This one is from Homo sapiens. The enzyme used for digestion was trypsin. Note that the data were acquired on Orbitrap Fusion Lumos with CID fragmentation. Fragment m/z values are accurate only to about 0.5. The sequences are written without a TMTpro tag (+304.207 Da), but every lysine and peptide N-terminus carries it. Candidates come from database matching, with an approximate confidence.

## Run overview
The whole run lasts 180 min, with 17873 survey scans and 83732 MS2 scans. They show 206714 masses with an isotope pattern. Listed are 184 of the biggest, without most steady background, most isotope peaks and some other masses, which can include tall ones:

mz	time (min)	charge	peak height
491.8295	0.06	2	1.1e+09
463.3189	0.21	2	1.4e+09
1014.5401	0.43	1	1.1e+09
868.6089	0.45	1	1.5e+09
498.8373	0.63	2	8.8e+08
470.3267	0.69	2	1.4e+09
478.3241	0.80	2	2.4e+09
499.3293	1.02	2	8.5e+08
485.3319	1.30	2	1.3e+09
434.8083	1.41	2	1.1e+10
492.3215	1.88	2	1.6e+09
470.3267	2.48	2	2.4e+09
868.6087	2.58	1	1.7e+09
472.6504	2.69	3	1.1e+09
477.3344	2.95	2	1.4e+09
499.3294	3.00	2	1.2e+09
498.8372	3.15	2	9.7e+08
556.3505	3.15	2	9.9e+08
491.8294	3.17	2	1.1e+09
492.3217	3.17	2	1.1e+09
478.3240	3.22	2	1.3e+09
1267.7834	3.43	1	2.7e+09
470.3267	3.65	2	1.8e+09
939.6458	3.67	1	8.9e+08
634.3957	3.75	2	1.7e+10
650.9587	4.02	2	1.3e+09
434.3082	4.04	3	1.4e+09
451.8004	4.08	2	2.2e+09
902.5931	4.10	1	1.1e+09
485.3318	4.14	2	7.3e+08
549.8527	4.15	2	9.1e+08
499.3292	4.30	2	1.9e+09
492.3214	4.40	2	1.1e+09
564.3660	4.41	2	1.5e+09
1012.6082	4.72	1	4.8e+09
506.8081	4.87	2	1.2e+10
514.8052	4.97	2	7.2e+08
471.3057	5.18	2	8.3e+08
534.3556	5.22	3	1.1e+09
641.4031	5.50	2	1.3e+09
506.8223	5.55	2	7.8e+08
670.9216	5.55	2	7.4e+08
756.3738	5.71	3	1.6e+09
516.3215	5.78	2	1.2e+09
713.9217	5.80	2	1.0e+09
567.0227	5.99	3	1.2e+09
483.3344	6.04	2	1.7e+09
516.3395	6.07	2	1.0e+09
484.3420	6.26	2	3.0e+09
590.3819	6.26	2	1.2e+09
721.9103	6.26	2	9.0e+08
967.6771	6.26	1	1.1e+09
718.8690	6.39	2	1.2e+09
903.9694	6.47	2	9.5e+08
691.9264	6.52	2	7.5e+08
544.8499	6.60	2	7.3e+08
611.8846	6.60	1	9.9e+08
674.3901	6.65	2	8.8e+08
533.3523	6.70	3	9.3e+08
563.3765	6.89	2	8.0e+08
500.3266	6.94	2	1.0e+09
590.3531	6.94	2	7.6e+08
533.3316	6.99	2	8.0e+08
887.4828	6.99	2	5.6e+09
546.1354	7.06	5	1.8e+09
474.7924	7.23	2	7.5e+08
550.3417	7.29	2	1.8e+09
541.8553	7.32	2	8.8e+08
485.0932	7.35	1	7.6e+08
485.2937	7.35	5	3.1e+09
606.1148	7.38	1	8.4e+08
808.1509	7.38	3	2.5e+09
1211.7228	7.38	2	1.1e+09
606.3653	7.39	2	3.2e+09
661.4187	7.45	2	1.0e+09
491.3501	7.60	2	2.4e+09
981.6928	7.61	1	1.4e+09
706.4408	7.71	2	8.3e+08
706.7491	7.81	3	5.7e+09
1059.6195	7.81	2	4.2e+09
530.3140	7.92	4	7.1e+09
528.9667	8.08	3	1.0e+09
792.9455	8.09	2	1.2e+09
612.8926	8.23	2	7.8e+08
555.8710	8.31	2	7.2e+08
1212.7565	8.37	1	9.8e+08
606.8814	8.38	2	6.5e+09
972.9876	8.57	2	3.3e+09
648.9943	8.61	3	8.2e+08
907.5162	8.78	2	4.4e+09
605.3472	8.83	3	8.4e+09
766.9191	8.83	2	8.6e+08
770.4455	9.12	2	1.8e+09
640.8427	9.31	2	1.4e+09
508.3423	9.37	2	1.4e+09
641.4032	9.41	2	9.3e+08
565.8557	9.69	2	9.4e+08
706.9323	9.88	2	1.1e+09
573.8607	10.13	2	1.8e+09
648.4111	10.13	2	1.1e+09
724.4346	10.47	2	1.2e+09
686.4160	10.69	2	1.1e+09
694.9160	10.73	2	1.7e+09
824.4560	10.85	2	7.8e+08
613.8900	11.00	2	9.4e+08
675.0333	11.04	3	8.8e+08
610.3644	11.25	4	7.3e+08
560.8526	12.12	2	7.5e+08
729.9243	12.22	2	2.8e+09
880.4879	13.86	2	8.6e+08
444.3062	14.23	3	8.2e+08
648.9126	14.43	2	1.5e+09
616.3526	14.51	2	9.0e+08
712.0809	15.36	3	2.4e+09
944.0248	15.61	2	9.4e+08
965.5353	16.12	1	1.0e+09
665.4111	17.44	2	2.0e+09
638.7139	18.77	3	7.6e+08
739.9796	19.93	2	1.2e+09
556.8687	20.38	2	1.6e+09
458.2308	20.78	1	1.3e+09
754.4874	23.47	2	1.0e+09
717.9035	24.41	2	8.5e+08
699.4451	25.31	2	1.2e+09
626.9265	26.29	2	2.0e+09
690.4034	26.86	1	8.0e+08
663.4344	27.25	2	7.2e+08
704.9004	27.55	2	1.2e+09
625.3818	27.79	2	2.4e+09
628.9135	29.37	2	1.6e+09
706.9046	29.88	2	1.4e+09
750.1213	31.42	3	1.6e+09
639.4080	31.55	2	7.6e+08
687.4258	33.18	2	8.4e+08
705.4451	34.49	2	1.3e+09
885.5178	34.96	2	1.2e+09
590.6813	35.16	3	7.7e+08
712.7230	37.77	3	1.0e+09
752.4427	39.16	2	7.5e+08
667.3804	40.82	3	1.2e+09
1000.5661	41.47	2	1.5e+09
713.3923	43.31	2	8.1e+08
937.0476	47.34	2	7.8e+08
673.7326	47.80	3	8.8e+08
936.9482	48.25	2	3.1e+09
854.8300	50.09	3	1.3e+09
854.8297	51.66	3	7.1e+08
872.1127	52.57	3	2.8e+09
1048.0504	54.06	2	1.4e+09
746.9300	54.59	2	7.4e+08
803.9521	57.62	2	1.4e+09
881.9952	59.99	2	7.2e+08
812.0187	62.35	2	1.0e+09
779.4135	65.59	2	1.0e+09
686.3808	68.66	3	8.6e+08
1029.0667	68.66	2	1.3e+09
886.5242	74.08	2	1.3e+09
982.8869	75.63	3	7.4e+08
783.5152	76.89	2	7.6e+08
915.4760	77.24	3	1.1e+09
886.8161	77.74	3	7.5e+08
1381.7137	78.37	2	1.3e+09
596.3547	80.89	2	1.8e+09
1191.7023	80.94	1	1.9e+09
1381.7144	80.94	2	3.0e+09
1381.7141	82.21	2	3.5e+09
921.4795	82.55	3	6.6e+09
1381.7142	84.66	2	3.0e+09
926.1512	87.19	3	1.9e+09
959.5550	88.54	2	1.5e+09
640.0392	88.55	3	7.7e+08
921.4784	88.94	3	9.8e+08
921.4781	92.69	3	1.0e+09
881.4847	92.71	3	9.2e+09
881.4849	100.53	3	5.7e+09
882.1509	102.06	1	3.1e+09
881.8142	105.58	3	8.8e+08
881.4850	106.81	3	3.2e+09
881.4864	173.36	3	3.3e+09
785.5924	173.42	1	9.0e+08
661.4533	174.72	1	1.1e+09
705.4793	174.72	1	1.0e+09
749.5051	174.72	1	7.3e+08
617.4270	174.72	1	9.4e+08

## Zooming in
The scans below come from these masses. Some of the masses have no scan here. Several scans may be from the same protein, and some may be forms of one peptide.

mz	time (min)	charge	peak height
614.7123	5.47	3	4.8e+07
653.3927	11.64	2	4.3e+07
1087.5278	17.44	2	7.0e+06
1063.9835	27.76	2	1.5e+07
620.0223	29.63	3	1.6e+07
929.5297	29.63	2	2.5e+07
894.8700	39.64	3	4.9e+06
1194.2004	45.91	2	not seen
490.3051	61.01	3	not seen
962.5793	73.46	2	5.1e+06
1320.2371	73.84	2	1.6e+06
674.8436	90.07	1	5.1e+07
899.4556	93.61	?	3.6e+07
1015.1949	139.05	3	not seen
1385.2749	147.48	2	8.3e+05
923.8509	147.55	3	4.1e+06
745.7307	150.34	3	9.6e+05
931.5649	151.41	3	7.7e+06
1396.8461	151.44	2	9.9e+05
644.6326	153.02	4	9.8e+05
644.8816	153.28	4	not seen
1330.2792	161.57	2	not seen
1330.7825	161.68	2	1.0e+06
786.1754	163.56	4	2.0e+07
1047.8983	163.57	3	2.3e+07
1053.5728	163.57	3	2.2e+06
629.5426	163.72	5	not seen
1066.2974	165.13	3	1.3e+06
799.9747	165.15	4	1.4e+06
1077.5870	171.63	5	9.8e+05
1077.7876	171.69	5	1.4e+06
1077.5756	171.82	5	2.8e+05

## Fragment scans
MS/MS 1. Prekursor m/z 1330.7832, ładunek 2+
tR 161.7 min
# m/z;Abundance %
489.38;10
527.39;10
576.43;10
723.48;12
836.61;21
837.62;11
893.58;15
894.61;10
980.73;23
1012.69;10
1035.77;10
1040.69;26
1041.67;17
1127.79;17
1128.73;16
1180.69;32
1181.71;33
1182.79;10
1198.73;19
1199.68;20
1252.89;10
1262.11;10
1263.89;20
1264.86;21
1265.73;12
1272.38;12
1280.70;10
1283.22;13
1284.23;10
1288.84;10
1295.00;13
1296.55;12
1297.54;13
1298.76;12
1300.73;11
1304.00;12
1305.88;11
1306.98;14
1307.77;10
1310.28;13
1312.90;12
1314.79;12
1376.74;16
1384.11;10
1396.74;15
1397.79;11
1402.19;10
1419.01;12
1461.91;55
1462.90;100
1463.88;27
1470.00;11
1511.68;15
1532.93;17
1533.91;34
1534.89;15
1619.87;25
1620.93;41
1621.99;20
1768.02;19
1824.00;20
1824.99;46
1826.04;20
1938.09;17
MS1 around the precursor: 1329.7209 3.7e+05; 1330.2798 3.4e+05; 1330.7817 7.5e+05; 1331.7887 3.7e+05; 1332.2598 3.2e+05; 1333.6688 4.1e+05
Ion assignments: y5 at 527.39, y12 at 1263.89, y14 +PT at 1461.91, y15 +A at 1532.93, y16 +S at 1619.87, y18 +GF at 1824.00, b2 +AL at 489.38, b3 +S at 576.43, b4 +F at 723.48, b5 +L at 836.61, b6 +G at 893.58, b7 +F at 1040.69, b8 +S at 1127.79, b9 +A at 1198.73, b11 +PT at 1396.74, y10-H2O at 1035.77, b9-H2O at 1180.69, a7 at 1012.69, b5 isotope at 837.62, b6 isotope at 894.61, b7 isotope at 1041.67, b11 isotope at 1397.79
Match: ALSFLGFSAPTPIQALTLAPAIR isolated at M+1, probable, 85% or ALSFLGFSAPTPIQ(+0.98)ALTLAPAIR, unlikely, 5%

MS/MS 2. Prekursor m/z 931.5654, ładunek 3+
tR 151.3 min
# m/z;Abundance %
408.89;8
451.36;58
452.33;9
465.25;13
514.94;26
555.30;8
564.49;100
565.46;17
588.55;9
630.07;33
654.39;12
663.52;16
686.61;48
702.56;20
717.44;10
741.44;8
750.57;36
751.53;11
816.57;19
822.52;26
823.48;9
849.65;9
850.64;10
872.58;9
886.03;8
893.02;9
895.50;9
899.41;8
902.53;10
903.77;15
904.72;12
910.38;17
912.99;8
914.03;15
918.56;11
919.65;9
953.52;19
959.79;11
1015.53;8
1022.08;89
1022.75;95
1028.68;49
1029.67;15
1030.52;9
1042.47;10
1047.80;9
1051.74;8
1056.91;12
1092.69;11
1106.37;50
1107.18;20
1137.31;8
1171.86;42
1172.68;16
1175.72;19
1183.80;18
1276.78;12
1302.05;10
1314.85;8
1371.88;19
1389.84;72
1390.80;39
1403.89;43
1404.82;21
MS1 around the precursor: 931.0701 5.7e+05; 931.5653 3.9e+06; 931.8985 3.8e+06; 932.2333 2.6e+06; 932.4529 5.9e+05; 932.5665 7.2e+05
Ion assignments: y1 +K at 451.36, y2 +I at 564.49, y3 +V at 663.52, y4 +S at 750.57, y5 +V at 849.65, y7 +DQ at 1092.69, y10 +PLT at 1403.89, y10²⁺ at 702.56, b4 at 717.44, b5 +V at 816.57, b7 +LV at 1028.68, b8 +F at 1175.72, b9 +T at 1276.78, b10 +L at 1389.84, b16²⁺ at 1022.08, b19²⁺ +SVI at 1171.86, b10-H2O at 1371.88, b10-H2O²⁺ at 686.61, b18-H2O²⁺ at 1106.37, y1 isotope at 452.33, y2 isotope at 565.46, y4 isotope at 751.53, b7 isotope at 1029.67, b10 isotope at 1390.80, y10 isotope at 1404.82
Match: LNGQVLVFTLPLTDQVSVIK, confident, 99%

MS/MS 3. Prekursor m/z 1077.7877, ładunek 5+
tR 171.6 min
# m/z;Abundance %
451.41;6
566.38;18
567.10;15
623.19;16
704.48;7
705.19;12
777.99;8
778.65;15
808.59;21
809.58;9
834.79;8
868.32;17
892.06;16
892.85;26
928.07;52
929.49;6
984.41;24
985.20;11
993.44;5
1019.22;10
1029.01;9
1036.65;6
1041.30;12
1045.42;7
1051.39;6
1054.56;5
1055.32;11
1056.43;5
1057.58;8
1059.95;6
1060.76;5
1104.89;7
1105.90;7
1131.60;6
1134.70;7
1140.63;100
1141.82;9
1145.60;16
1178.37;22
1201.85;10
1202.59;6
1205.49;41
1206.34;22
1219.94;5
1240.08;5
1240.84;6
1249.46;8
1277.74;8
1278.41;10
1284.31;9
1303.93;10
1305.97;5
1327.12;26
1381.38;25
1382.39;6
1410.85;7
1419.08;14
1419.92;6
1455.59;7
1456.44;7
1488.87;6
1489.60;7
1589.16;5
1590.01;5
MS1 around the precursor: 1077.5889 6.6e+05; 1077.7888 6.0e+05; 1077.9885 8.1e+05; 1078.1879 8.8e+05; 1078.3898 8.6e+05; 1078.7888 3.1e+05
Ion assignments: y1 +K at 451.41, y7 at 1131.60, y7²⁺ at 566.38, y8²⁺ +L at 623.19, y9²⁺ +Y at 704.48, y10²⁺ +F at 777.99, y12²⁺ +DL at 892.06, y14²⁺ +LA at 984.41, b4 at 808.59, b10²⁺ at 868.32, b13²⁺ +PLY at 1054.56, b15²⁺ +TA at 1140.63, b16²⁺ +E at 1205.49, b23²⁺ at 1589.16, y21-H2O²⁺ at 1381.38, a8 at 1145.60, b4 isotope at 809.58
Match: EQFVPGPNEKPLYTAEPVTLEDLQLLADLFYLPYEHGPK isolated at M+1, possible, 40% or EQFVPGPN(+0.98)EKPLYTAEPVTLEDLQLLADLFYLPYEHGPK, unlikely, 15% or EQ(+0.98)FVPGPNEKPLYTAEPVTLEDLQLLADLFYLPYEHGPK, unlikely, 5% or EQFVPGPNEKPLYTAEPVTLEDLQ(+0.98)LLADLFYLPYEHGPK, unlikely, 5%

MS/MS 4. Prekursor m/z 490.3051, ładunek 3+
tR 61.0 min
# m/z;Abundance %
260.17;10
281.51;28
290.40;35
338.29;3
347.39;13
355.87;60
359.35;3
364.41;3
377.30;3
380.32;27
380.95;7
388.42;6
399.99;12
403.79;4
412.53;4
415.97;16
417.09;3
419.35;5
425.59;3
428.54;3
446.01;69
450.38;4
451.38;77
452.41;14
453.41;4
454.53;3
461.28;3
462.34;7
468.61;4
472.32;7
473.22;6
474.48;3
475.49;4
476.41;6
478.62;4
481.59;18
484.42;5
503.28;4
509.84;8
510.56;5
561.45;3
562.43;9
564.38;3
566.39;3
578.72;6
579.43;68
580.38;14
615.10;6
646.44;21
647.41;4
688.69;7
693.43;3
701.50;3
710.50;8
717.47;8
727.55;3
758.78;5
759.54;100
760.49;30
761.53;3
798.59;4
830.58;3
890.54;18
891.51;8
Ion assignments: y1 +K at 451.38, y2 +Q at 579.43, y2²⁺ at 290.40, y3 +M at 710.50, y3²⁺ at 355.87, b3 +LDL at 646.44, b4 +L at 759.54, b4²⁺ at 380.32, b5 +M at 890.54, b5²⁺ at 446.01, y2-H2O at 561.45, y2-NH3 at 562.43, y3-NH3 at 693.43, y1 isotope at 452.41, y2 isotope at 580.38, b3 isotope at 647.41, b4 isotope at 760.49, b5 isotope at 891.51
Match: LDLLMQK, probable, 95%

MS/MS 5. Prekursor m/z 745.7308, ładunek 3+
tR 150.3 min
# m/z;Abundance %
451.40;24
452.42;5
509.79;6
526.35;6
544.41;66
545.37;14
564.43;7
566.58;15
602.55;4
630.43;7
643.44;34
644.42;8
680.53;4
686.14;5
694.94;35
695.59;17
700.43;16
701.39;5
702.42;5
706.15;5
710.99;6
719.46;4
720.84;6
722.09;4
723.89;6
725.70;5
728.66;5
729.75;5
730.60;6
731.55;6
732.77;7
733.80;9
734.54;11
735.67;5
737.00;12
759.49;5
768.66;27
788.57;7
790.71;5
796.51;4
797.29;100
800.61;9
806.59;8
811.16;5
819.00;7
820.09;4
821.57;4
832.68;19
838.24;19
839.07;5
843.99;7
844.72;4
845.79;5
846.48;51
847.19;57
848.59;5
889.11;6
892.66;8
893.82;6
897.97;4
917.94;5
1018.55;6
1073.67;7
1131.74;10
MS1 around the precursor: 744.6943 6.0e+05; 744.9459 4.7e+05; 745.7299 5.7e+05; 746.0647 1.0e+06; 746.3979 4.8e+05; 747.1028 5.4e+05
Ion assignments: y4 at 544.41, y5 +V at 643.44, y6 +G at 700.43, b3 +LAL at 602.55, b5 +TE at 832.68, b7 +WL at 1131.74, b7²⁺ at 566.58, b8²⁺ +Q at 630.43, b9²⁺ +E at 694.94, b10²⁺ +F at 768.66, b11²⁺ +G at 797.29, b12²⁺ +V at 846.48, y4-H2O at 526.35, y4 isotope at 545.37, y5 isotope at 644.42, y6 isotope at 701.39
Match: LALTEWLQEFGVPHQY, confident, 99%

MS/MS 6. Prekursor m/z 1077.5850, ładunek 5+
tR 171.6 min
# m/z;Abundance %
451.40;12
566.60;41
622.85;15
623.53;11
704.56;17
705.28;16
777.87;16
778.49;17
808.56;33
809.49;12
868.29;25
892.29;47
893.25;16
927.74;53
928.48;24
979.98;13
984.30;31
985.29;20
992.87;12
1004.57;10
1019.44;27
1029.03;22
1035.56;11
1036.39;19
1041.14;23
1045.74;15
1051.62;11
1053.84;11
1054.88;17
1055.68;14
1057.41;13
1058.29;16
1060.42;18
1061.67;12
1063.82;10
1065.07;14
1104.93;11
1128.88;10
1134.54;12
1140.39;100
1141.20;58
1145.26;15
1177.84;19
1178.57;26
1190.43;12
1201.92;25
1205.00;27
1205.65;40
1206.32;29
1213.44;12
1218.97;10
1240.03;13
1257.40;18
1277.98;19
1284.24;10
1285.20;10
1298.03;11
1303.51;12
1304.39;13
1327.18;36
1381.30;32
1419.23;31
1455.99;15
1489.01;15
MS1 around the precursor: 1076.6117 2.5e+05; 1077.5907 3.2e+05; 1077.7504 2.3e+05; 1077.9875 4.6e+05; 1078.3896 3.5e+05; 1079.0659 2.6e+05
Ion assignments: y1 +K at 451.40, y7²⁺ at 566.60, y8²⁺ +L at 622.85, y9²⁺ +Y at 704.56, y10²⁺ +F at 777.87, y12²⁺ +DL at 892.29, y14²⁺ +LA at 984.30, y23³⁺ at 992.87, b4 at 808.56, b10²⁺ at 868.29, b13²⁺ +PLY at 1054.88, b18²⁺ at 1303.51, b4 isotope at 809.49
Match: EQFVPGPNEKPLYTAEPVTLEDLQLLADLFYLPYEHGPK, probable, 90%

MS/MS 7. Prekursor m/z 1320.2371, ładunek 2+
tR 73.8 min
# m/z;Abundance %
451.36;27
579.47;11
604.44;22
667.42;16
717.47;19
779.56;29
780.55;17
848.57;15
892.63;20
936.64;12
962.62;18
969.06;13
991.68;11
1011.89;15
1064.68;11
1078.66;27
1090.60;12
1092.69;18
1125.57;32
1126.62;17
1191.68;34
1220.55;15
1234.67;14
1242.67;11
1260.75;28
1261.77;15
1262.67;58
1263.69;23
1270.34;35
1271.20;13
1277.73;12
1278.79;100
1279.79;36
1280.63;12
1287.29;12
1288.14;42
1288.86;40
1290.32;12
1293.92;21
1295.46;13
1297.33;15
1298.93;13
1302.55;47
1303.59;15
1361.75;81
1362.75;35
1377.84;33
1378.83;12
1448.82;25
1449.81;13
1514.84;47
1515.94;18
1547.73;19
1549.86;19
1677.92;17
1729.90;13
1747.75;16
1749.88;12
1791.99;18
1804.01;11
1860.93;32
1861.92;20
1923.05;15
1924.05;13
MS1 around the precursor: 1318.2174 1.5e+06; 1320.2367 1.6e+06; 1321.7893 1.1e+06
Ion assignments: y1 +K at 451.36, y2 +Q at 579.47, y4 +SL at 779.56, y5 +L at 892.63, y6 +V at 991.68, y7 +T at 1092.69, y9 +GE at 1278.79, y10 +V at 1377.84, y11 +H at 1514.84, y12 +Y at 1677.92, y13 +N at 1791.99, y14 +M at 1923.05, b3 +AEV at 604.44, b4 +I at 717.47, b5 +M at 848.57, b6 +N at 962.62, b7 +Y at 1125.57, b8 +H at 1262.67, b9 +V at 1361.75, b11 +GE at 1547.73, b14 +TVL at 1860.93, y9-H2O at 1260.75, b13-H2O at 1729.90, a8 at 1234.67, y4 isotope at 780.55, b7 isotope at 1126.62, b8 isotope at 1263.69, y9 isotope at 1279.79, b9 isotope at 1362.75, y10 isotope at 1378.83, y11 isotope at 1515.94, b14 isotope at 1861.92, y14 isotope at 1924.05
Match: AEVIMNYHVGETVLSLQK, confident, 99%

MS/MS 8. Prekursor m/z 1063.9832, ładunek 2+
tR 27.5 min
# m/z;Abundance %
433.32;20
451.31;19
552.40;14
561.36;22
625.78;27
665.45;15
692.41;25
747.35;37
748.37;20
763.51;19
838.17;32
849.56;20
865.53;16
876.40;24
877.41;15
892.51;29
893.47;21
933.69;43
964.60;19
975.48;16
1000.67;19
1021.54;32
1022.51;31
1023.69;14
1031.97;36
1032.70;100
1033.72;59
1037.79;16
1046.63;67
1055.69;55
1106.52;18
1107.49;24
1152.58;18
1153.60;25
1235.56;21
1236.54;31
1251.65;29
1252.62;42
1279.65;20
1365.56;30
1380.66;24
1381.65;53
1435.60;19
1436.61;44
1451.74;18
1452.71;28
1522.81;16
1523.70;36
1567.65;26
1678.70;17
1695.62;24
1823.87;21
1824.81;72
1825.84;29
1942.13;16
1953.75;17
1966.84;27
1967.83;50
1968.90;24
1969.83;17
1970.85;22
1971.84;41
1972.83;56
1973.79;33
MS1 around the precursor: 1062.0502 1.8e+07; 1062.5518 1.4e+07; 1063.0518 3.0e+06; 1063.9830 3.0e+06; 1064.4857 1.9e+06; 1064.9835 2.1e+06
Ion assignments: y7 at 747.35, y8 +E at 876.40, y9 +V at 975.48, y10 +M at 1106.52, y11 +E at 1235.56, y13 +AE at 1435.60, b1 +Q at 433.32, b2 +Q at 561.36, b3 +M at 692.41, b4 +A at 763.51, b5 +E at 892.51, b6 +E at 1021.54, b7 +M at 1152.58, b8 +V at 1251.65, b9 +E at 1380.66, b10 +A at 1451.74, b11 +A at 1522.81, b14 +GED at 1823.87, y7 isotope at 748.37, y8 isotope at 877.41, b5 isotope at 893.47
Match: QQMAEEMVEAAGEDER, confident, 99%

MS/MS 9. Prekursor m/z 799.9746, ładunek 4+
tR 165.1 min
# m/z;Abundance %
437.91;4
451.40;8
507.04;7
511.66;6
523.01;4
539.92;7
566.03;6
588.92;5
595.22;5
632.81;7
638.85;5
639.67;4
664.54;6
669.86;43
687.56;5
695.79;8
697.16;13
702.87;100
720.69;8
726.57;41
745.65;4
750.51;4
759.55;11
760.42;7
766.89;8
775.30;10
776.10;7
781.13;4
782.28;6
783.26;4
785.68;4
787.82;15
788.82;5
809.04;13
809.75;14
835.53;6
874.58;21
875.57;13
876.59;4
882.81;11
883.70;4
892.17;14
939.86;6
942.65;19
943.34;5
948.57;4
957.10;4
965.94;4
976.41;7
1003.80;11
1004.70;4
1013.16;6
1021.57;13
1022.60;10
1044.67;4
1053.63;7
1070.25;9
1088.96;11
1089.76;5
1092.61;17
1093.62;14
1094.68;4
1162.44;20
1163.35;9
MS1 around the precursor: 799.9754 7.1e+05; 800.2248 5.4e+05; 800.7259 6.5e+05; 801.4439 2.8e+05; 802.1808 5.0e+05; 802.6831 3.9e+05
Ion assignments: y7 at 874.58, y8 +F at 1021.57, y9 +A at 1092.61, b7²⁺ at 695.79, b10²⁺ +GAV at 809.04, b11²⁺ +F at 882.81, b12²⁺ +N at 939.86, b13²⁺ +Q at 1003.80, b15²⁺ +VA at 1088.96, b16²⁺ +F at 1162.44, b9²⁺ or y6-H2O at 759.55, y7 isotope at 875.57, y8 isotope at 1022.60, y9 isotope at 1093.62
Match: ILALEKLGAVFNQVAFPLQYTPR, confident, 99%

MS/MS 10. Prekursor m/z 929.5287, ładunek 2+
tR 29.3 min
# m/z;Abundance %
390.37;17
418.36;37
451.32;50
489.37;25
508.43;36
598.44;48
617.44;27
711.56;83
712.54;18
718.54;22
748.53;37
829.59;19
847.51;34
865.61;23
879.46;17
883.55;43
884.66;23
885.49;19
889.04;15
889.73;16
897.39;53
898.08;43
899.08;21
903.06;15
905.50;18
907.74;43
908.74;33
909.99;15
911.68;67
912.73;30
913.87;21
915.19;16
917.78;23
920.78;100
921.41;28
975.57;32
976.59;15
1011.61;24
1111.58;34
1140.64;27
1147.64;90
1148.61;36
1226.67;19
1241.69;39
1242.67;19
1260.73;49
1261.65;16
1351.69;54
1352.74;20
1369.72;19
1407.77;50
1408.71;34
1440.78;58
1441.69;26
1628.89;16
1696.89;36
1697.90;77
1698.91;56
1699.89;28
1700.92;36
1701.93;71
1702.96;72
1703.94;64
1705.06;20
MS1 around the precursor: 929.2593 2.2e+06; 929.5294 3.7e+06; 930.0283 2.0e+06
Ion assignments: y1 +K at 451.32, y2 +F at 598.44, y3 +I at 711.56, y5 +GD at 883.55, y6 +Q at 1011.61, y7 +E at 1140.64, y8 +T at 1241.69, y9 +Q at 1369.72, y10 +A at 1440.78, b1 +L at 418.36, b2 +A at 489.37, b3 +Q at 617.44, b4 +T at 718.54, b5 +E at 847.51, b6 +Q at 975.57, b8 +GD at 1147.64, b9 +I at 1260.73, b10 +F at 1407.77, y5-H2O at 865.61, b5-H2O at 829.59, a1 at 390.37, parent-H2O²⁺ at 920.78, y3 isotope at 712.54, y5 isotope at 884.66, b6 isotope at 976.59, b8 isotope at 1148.61, b9 isotope at 1261.65, b10 isotope at 1408.71, y10 isotope at 1441.69
Match: LAQTEQGDIFK, confident, 99%

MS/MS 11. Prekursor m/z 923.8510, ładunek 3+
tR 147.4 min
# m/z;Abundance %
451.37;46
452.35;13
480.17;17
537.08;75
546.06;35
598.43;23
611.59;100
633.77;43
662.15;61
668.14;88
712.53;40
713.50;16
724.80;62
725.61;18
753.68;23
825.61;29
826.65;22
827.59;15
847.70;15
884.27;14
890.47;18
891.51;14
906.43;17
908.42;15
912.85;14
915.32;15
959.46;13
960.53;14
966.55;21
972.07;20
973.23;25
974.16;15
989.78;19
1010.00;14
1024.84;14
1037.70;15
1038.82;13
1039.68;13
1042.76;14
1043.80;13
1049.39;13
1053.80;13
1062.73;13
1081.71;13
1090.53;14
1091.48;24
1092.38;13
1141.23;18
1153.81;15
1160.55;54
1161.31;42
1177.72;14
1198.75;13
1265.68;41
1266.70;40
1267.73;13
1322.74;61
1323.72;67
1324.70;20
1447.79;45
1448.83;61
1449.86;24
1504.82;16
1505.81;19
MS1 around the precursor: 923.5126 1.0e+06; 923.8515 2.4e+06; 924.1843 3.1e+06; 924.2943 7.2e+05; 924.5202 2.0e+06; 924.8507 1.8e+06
Ion assignments: y1 +K at 451.37, y2 +F at 598.43, y3 +N at 712.53, y4 +I at 825.61, y8 at 1265.68, y9 +G at 1322.74, y9²⁺ at 662.15, b6 at 890.47, b8²⁺ +SL at 546.06, b9²⁺ +M at 611.59, b10²⁺ +L at 668.14, b11 +I at 1447.79, b11²⁺ at 724.80, b12 +G at 1504.82, b16²⁺ at 973.23, b19²⁺ +INF at 1160.55, b7-H2O at 959.46, b7-NH3 at 960.53, b8 or y17²⁺ at 1090.53, y1 isotope at 452.35, y3 isotope at 713.50, y8 isotope at 1266.70
Match: ATNEGLSLMLIGPEDVINFK, probable, 90%

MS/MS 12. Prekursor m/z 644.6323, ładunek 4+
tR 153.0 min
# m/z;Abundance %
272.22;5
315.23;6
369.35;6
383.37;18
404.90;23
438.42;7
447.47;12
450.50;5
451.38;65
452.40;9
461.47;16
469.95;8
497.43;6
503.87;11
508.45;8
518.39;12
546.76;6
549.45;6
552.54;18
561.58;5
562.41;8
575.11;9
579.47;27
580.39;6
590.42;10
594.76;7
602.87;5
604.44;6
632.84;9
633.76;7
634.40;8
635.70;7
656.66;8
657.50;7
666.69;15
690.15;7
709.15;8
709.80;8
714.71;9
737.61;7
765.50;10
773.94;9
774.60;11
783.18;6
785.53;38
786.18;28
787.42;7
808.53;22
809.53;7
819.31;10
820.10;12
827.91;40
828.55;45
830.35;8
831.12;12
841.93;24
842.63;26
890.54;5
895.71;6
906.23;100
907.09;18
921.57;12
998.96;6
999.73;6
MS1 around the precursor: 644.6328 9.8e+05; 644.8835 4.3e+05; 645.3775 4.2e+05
Ion assignments: y1 +K at 451.38, y2 +Q at 579.47, y3 +W at 765.50, y3²⁺ at 383.37, y4²⁺ +Q at 447.47, y5²⁺ +L at 503.87, y11²⁺ at 827.91, y11³⁺ at 552.54, b3 +TLA at 590.42, b4 +F at 737.61, b5 +A at 808.53, b5²⁺ at 404.90, b6 +I at 921.57, b12²⁺ at 785.53, b13²⁺ +L at 841.93, b14²⁺ +Q at 906.23, y1 isotope at 452.40, y2 isotope at 580.39, b5 isotope at 809.53
Match: TLAFAIPMIHAVLQWQK, confident, 99%

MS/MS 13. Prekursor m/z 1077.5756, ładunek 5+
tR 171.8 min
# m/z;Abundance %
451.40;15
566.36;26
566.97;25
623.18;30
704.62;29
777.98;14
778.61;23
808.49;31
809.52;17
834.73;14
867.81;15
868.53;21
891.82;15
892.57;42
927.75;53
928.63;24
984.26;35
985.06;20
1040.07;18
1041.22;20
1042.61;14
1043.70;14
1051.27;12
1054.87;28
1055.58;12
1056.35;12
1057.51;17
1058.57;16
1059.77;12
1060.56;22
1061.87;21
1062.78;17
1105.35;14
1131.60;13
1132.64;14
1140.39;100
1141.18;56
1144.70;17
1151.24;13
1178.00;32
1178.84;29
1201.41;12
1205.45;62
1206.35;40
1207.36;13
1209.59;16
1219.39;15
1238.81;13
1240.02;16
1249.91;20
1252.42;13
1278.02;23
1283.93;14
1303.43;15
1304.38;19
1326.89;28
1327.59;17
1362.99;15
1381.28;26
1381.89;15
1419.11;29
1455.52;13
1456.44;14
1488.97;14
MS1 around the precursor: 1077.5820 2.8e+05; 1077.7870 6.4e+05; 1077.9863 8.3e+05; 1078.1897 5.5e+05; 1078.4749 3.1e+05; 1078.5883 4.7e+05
The same precursor as scan 6 and at about the same time. The peaks in common include scan 6's b13²⁺, b18²⁺, y1, y7²⁺, y8²⁺, y9²⁺, y10²⁺ and y14²⁺.
Ion assignments: y1 +K at 451.40, y7 at 1131.60, y7²⁺ at 566.36, y8²⁺ +L at 623.18, y9²⁺ +Y at 704.62, y10²⁺ +F at 777.98, y11²⁺ +L at 834.73, y14²⁺ +LAD at 984.26, b4 at 808.49, b13²⁺ at 1054.87, b14²⁺ +T at 1105.35, b16²⁺ +AE at 1205.45, b18²⁺ +PV at 1303.43, b7-NH3 at 1042.61, b4 isotope at 809.52
Match: EQFVPGPNEKPLYTAEPVTLEDLQLLADLFYLPYEHGPK, probable, 90%

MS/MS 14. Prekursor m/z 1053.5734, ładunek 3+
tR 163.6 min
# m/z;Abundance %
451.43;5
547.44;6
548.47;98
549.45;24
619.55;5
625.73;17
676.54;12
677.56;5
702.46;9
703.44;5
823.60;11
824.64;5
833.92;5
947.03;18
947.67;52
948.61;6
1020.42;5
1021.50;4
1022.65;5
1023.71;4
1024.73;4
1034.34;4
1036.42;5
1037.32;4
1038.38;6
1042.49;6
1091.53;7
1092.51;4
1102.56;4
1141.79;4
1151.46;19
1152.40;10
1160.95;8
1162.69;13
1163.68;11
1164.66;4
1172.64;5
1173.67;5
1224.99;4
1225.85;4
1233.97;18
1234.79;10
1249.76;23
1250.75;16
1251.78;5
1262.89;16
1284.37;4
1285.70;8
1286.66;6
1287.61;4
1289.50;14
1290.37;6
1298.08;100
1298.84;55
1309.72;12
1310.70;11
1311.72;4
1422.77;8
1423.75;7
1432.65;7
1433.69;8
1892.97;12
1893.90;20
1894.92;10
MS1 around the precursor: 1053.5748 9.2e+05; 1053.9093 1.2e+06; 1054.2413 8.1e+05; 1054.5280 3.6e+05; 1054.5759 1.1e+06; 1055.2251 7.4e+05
Ion assignments: y1 +K at 451.43, y2 +P at 548.47, y3 +A at 619.55, y4 +G at 676.54, y5 +F at 823.60, y16²⁺ at 1034.34, b2 +EL at 547.44, b8 at 1091.53, b9 +A at 1162.69, b10 +F at 1309.72, b11 +L at 1422.77, b15 at 1892.97, b15²⁺ at 947.03, y2 isotope at 549.45, y4 isotope at 677.56, b8 isotope at 1092.51, b9 isotope at 1163.68, b10 isotope at 1310.70, b11 isotope at 1423.75
Match: ELAAEMAAAFLNENLP(+15.99)ESIFGAPK isolated at M+1, likely, 80%

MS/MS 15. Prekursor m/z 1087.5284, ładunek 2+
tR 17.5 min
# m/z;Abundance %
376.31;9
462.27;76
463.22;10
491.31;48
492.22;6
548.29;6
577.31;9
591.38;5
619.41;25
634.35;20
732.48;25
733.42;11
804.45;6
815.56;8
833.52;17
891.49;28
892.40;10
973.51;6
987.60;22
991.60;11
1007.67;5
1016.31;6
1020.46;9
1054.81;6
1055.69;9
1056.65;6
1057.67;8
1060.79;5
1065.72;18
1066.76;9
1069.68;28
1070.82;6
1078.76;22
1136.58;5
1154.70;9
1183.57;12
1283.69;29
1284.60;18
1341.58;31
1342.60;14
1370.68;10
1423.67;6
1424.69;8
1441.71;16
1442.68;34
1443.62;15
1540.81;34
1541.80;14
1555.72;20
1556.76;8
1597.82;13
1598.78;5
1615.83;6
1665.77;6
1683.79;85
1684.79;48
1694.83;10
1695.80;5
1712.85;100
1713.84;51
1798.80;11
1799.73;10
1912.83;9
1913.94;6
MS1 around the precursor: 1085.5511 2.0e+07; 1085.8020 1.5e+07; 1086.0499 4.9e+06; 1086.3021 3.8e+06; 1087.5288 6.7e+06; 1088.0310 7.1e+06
Ion assignments: nothing assigned
Match: no peptide assigned

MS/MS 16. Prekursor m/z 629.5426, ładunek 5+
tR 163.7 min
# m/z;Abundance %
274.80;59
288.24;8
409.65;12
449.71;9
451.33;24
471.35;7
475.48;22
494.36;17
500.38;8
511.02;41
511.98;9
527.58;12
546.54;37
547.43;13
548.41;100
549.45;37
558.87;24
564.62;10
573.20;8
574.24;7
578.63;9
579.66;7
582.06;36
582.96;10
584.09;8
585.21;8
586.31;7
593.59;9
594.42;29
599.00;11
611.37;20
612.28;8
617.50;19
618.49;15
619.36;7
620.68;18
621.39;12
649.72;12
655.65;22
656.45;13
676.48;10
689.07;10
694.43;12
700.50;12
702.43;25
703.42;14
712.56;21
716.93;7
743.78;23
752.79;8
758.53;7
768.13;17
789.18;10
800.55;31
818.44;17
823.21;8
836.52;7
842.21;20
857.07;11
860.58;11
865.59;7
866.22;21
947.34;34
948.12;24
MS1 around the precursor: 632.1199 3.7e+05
Ion assignments: y1 +K at 451.33, y2 +P at 548.41, y2²⁺ at 274.80, y4 +GA at 676.48, y13²⁺ at 860.58, b5 at 818.44, b7²⁺ +MA at 511.02, b8²⁺ +A at 546.54, b9²⁺ +A at 582.06, b15²⁺ at 947.34, b5-H2O at 800.55, y2 isotope at 549.45
Match: ELAAEMAAAFLNENLPESIFGAPK isolated at M+2, likely, 80%

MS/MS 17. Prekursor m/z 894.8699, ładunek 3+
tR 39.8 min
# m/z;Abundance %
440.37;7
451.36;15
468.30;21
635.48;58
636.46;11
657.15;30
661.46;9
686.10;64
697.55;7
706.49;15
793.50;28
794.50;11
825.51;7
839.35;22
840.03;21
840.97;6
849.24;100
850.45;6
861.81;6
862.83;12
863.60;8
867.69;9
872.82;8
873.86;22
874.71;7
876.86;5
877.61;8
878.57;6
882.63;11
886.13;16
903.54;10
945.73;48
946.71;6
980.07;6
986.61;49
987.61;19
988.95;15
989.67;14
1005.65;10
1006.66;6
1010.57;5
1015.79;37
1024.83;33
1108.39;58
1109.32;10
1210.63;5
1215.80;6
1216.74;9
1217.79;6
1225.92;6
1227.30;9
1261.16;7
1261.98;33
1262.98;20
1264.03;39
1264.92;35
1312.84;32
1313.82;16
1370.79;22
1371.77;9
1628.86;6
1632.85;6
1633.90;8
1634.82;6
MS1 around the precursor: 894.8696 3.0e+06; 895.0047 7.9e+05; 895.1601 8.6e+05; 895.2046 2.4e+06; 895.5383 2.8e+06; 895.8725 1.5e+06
Ion assignments: y1 +K at 451.36, y3 +PS at 635.48, y4 +A at 706.49, y5 +S at 793.50, y7 +LV at 1005.65, y9 +PL at 1215.80, y10 +P at 1312.84, y10²⁺ at 657.15, y16²⁺ at 1108.39, b1 +Y at 468.30, b7 at 1370.79, b7²⁺ at 686.10, b10²⁺ +PPL at 839.35, b12²⁺ +LV at 945.73, b13²⁺ +S at 988.95, b14²⁺ +A at 1024.83, b13-H2O²⁺ at 980.07, b14-H2O²⁺ at 1015.79, a1 at 440.37, y3 isotope at 636.46, y7 isotope at 1006.66, y10 isotope at 1313.82, b7 isotope at 1371.77
Match: YPTQSGKPPLLVSAPSK, confident, 99%

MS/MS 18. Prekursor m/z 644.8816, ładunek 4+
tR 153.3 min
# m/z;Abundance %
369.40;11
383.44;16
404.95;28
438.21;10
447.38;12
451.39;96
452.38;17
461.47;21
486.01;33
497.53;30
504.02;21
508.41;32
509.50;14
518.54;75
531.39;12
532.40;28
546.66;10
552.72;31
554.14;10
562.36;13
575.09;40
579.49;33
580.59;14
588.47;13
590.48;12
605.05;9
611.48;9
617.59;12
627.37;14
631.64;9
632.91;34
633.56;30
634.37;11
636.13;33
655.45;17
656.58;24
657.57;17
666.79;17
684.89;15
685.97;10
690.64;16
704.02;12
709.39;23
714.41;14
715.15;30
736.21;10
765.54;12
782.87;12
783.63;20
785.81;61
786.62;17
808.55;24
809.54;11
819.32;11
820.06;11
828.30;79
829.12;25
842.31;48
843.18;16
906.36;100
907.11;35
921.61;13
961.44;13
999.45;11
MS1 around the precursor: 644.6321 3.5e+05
Ion assignments: y1 +K at 451.39, y2 +Q at 579.49, y3 +W at 765.54, y5²⁺ +LQ at 504.02, y11²⁺ at 828.30, y11³⁺ at 552.72, b3 +TLA at 590.48, b5 +FA at 808.55, b6 +I at 921.61, b11²⁺ at 736.21, b12²⁺ +V at 785.81, b13²⁺ +L at 842.31, b14²⁺ +Q at 906.36, b15²⁺ +W at 999.45, a3 or y2-NH3 at 562.36, y1 isotope at 452.38, y2 isotope at 580.59, b5 isotope at 809.54
Match: TLAFAIPMIHAVLQWQK isolated at M+1, probable, 85% or TLAFAIPMIHAVLQ(+0.98)WQK, unlikely, 10%

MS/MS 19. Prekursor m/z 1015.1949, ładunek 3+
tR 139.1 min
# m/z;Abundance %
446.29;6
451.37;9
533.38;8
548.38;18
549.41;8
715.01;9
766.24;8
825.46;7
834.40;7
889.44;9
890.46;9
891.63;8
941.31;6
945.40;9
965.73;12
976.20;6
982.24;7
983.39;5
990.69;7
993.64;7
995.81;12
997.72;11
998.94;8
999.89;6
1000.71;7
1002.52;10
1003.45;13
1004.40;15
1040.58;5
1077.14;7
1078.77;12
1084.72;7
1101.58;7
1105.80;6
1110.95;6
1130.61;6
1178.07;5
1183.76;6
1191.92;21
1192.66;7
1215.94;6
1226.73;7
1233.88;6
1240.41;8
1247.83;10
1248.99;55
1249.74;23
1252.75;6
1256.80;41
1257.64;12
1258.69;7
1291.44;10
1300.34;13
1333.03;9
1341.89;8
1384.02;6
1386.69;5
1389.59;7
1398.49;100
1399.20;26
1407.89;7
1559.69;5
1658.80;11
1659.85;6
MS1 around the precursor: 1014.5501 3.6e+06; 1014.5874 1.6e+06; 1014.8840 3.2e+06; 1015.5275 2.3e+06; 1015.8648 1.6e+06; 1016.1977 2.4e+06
Ion assignments: y1 +K at 451.37, y2 +P at 548.38, y4 +YN at 825.46, y6 +SQ at 1040.58, y20²⁺ at 1341.89, b11²⁺ at 766.24, b14²⁺ +MLN at 945.40, b15²⁺ +D at 1002.52, b18²⁺ +SQY at 1191.92, b19²⁺ +N at 1248.99, y14-H2O²⁺ at 990.69, b15-H2O²⁺ at 993.64, y2 isotope at 549.41
Match: GHFAELSQ(+0.98)LLEMLNDSQYNPK, unlikely, 35% or GHFAELSQLLEMLN(+0.98)DSQYNPK, unlikely, 20%

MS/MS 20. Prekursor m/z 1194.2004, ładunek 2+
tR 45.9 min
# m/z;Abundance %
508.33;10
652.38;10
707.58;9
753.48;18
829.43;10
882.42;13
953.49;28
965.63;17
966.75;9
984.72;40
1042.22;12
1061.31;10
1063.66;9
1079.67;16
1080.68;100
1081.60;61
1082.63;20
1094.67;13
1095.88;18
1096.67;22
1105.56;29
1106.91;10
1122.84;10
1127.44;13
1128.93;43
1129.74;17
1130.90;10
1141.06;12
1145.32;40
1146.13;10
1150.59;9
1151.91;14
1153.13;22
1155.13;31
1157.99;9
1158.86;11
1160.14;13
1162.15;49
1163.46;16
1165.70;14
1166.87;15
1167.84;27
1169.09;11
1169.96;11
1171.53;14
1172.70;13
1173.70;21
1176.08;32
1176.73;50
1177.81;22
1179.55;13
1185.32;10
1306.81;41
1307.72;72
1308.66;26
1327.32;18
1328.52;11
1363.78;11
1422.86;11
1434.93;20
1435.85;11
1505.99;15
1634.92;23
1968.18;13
Ion assignments: y2 +GK at 508.33, y4 +GS at 652.38, y5 +T at 753.48, y6 +E at 882.42, y7 +A at 953.49, y9 +GA at 1081.60, y11 +IL at 1307.72, y12 +D at 1422.86, y14 +KL at 1968.18, y14²⁺ at 984.72, b3 +DKL at 965.63, b4 +D at 1080.68, b6 +IL at 1306.81, b7 +G at 1363.78, b8 +A at 1434.93, b9 +A at 1505.99, b10 +E at 1634.92, b4-NH3 at 1063.66, b5-NH3 at 1176.73, a5 at 1165.70, parent-H2O²⁺ at 1185.32, b3 isotope at 966.75, y9 isotope at 1082.63, b5-NH3 isotope at 1177.81, y11 isotope at 1308.66, b8 isotope at 1435.85
Match: DKLDILGAAETGSGK, confident, 99%

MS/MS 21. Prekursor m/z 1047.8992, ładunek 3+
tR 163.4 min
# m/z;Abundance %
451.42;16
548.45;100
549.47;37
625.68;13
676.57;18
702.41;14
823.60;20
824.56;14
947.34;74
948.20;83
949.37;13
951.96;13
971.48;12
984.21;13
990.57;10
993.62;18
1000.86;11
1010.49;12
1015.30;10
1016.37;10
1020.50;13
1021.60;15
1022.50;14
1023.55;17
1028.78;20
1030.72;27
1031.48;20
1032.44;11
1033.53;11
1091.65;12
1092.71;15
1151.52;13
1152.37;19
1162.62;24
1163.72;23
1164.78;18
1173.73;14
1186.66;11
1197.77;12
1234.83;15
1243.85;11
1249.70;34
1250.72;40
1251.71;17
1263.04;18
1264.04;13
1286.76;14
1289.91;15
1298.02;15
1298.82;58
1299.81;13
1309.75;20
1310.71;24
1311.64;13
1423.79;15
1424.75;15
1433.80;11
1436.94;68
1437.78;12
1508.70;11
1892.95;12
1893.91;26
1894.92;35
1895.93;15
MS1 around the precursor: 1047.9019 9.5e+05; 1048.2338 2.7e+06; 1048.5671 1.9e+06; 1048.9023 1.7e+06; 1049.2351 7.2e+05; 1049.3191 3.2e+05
Ion assignments: y1 +K at 451.42, y2 +P at 548.45, y4 +GA at 676.57, y5 +F at 823.60, y7 +SI at 1023.55, y9 +PE at 1249.70, y9²⁺ at 625.68, y15²⁺ at 990.57, y21²⁺ at 1263.04, b7 at 1020.50, b8 +A at 1091.65, b10 +AF at 1309.75, b15 at 1892.95, b15²⁺ at 947.34, b9 or y19²⁺ at 1162.62, b22²⁺ or y22²⁺ at 1298.02, y2 isotope at 549.47
Match: ELAAEMAAAFLNENLPESIFGAPK, confident, 99%

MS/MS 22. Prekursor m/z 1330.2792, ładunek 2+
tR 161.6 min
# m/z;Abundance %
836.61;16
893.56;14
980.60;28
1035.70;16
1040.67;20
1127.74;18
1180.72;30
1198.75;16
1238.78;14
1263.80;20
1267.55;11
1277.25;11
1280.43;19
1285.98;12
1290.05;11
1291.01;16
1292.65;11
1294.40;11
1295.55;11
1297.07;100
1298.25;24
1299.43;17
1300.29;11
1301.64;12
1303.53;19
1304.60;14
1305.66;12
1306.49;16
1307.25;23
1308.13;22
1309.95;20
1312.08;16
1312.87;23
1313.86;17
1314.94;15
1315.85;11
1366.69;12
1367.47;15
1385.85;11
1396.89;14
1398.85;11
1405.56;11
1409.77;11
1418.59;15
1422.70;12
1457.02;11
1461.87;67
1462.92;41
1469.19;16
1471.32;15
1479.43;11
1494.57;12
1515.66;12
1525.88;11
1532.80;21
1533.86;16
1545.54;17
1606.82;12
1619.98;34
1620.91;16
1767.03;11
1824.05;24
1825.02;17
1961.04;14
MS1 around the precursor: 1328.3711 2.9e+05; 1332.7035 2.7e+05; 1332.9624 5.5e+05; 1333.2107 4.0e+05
Ion assignments: y12 at 1263.80, y14 +PT at 1461.87, y15 +A at 1532.80, y16 +S at 1619.98, y17 +F at 1767.03, y18 +G at 1824.05, b5 at 836.61, b6 +G at 893.56, b7 +F at 1040.67, b8 +S at 1127.74, b9 +A at 1198.75, b11 +PT at 1396.89, b13 +PI at 1606.82, b9-H2O at 1180.72, y14 isotope at 1462.92, y15 isotope at 1533.86, y16 isotope at 1620.91, y18 isotope at 1825.02
Match: ALSFLGFSAPTPIQALTLAPAIR, probable, 90%

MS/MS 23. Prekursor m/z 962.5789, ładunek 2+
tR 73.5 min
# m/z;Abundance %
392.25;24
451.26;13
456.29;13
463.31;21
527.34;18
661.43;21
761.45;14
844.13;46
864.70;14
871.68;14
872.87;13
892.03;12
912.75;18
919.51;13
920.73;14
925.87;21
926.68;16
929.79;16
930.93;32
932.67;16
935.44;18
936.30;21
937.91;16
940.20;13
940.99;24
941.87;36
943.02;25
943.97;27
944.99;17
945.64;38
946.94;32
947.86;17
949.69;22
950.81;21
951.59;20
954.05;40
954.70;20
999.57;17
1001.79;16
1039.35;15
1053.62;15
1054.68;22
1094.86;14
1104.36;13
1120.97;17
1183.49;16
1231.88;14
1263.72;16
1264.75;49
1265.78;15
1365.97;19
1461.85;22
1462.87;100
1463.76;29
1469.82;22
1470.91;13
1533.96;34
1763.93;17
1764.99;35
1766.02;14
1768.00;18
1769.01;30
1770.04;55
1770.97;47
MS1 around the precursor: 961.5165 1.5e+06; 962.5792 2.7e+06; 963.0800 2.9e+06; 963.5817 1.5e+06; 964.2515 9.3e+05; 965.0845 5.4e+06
Against scan 22, the neutral mass is about 735.40 Da lighter. Shared peaks include that scan's y12 and y14. Shifted by that mass: that scan's b8 to 392.25 (b1 here), b9 to 463.31 (b2 here), b11 to 661.43 (b4 here), b13 to 871.68 (b6 here).
Ion assignments: y4 at 456.29, y5 +A at 527.34, y10 at 1053.62, y12 +PI at 1263.72, y14 +PT at 1461.85, b1 +S at 392.25, b2 +A at 463.31, b4 +PT at 661.43, b6 +PI at 871.68, b7 +Q at 999.57, parent-H2O²⁺ at 954.05
Match: SAPTPIQALTLAPAIR, likely, 70%

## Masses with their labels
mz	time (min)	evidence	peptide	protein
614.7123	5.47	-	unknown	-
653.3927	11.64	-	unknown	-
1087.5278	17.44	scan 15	unknown	-
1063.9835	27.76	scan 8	QQMAEEMVEAAGEDER	SF3B3
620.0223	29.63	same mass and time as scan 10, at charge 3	LAQTEQGDIFK	SF3B3
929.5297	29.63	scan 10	LAQTEQGDIFK	SF3B3
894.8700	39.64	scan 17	YPTQSGKPPLLVSAPSK	DDX24
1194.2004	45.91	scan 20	DKLDILGAAETGSGK	DDX24
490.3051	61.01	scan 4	LDLLMQK	DDX24
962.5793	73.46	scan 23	SAPTPIQALTLAPAIR (uncertain)	DDX24, if the peptide is right
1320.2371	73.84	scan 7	AEVIMNYHVGETVLSLQK	SF3B3
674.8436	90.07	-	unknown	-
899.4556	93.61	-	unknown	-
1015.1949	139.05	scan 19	GHFAELSQ(+0.98)LLEMLNDSQYNPK (only a guess)	DDX24, if the peptide is right
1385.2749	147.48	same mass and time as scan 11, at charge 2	ATNEGLSLMLIGPEDVINFK	DDX24
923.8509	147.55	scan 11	ATNEGLSLMLIGPEDVINFK	DDX24
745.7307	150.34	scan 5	LALTEWLQEFGVPHQY	OGA
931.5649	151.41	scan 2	LNGQVLVFTLPLTDQVSVIK	SF3A1
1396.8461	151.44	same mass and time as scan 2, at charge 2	LNGQVLVFTLPLTDQVSVIK	SF3A1
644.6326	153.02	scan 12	TLAFAIPMIHAVLQWQK	DDX24
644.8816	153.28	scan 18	TLAFAIPMIHAVLQWQK isolated at M+1	DDX24
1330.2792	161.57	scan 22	ALSFLGFSAPTPIQALTLAPAIR	DDX24
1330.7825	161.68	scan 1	ALSFLGFSAPTPIQALTLAPAIR isolated at M+1	DDX24
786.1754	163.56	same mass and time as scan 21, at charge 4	ELAAEMAAAFLNENLPESIFGAPK	SF3B3
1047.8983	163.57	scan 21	ELAAEMAAAFLNENLPESIFGAPK	SF3B3
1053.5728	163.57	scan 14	ELAAEMAAAFLNENLP(+15.99)ESIFGAPK isolated at M+1 (uncertain)	SF3B3, if the peptide is right
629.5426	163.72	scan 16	ELAAEMAAAFLNENLPESIFGAPK isolated at M+2 (uncertain)	SF3B3, if the peptide is right
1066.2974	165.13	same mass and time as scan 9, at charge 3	ILALEKLGAVFNQVAFPLQYTPR	SF3B3
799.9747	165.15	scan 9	ILALEKLGAVFNQVAFPLQYTPR	SF3B3
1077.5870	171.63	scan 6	EQFVPGPNEKPLYTAEPVTLEDLQLLADLFYLPYEHGPK	OGA
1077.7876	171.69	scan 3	EQFVPGPNEKPLYTAEPVTLEDLQLLADLFYLPYEHGPK isolated at M+1 (only a guess)	OGA, if the peptide is right
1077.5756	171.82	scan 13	EQFVPGPNEKPLYTAEPVTLEDLQLLADLFYLPYEHGPK	OGA

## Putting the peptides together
- Scans 1, 4, 11, 12, 17, 18, 20 and 22: 6 peptides of ATP-dependent RNA helicase DDX24 (DDX24, Q9GZR7). These scans cover residues 206-260, 535-541, 681-700 and 809-825 of its 859 residues. Scans 19 and 23 may belong here too.
- Scans 5, 6 and 13: 2 peptides of Protein O-GlcNAcase (OGA, O60502). These scans cover residues 382-397 and 536-574 of its 916 residues. Scan 3 may belong here too.
- Scans 7, 8, 9, 10 and 21: 5 peptides of Splicing factor 3B subunit 3 (SF3B3, Q15393). These scans cover residues 302-312, 764-786, 817-856 and 1089-1106 of its 1217 residues. Scans 14 and 16 may belong here too.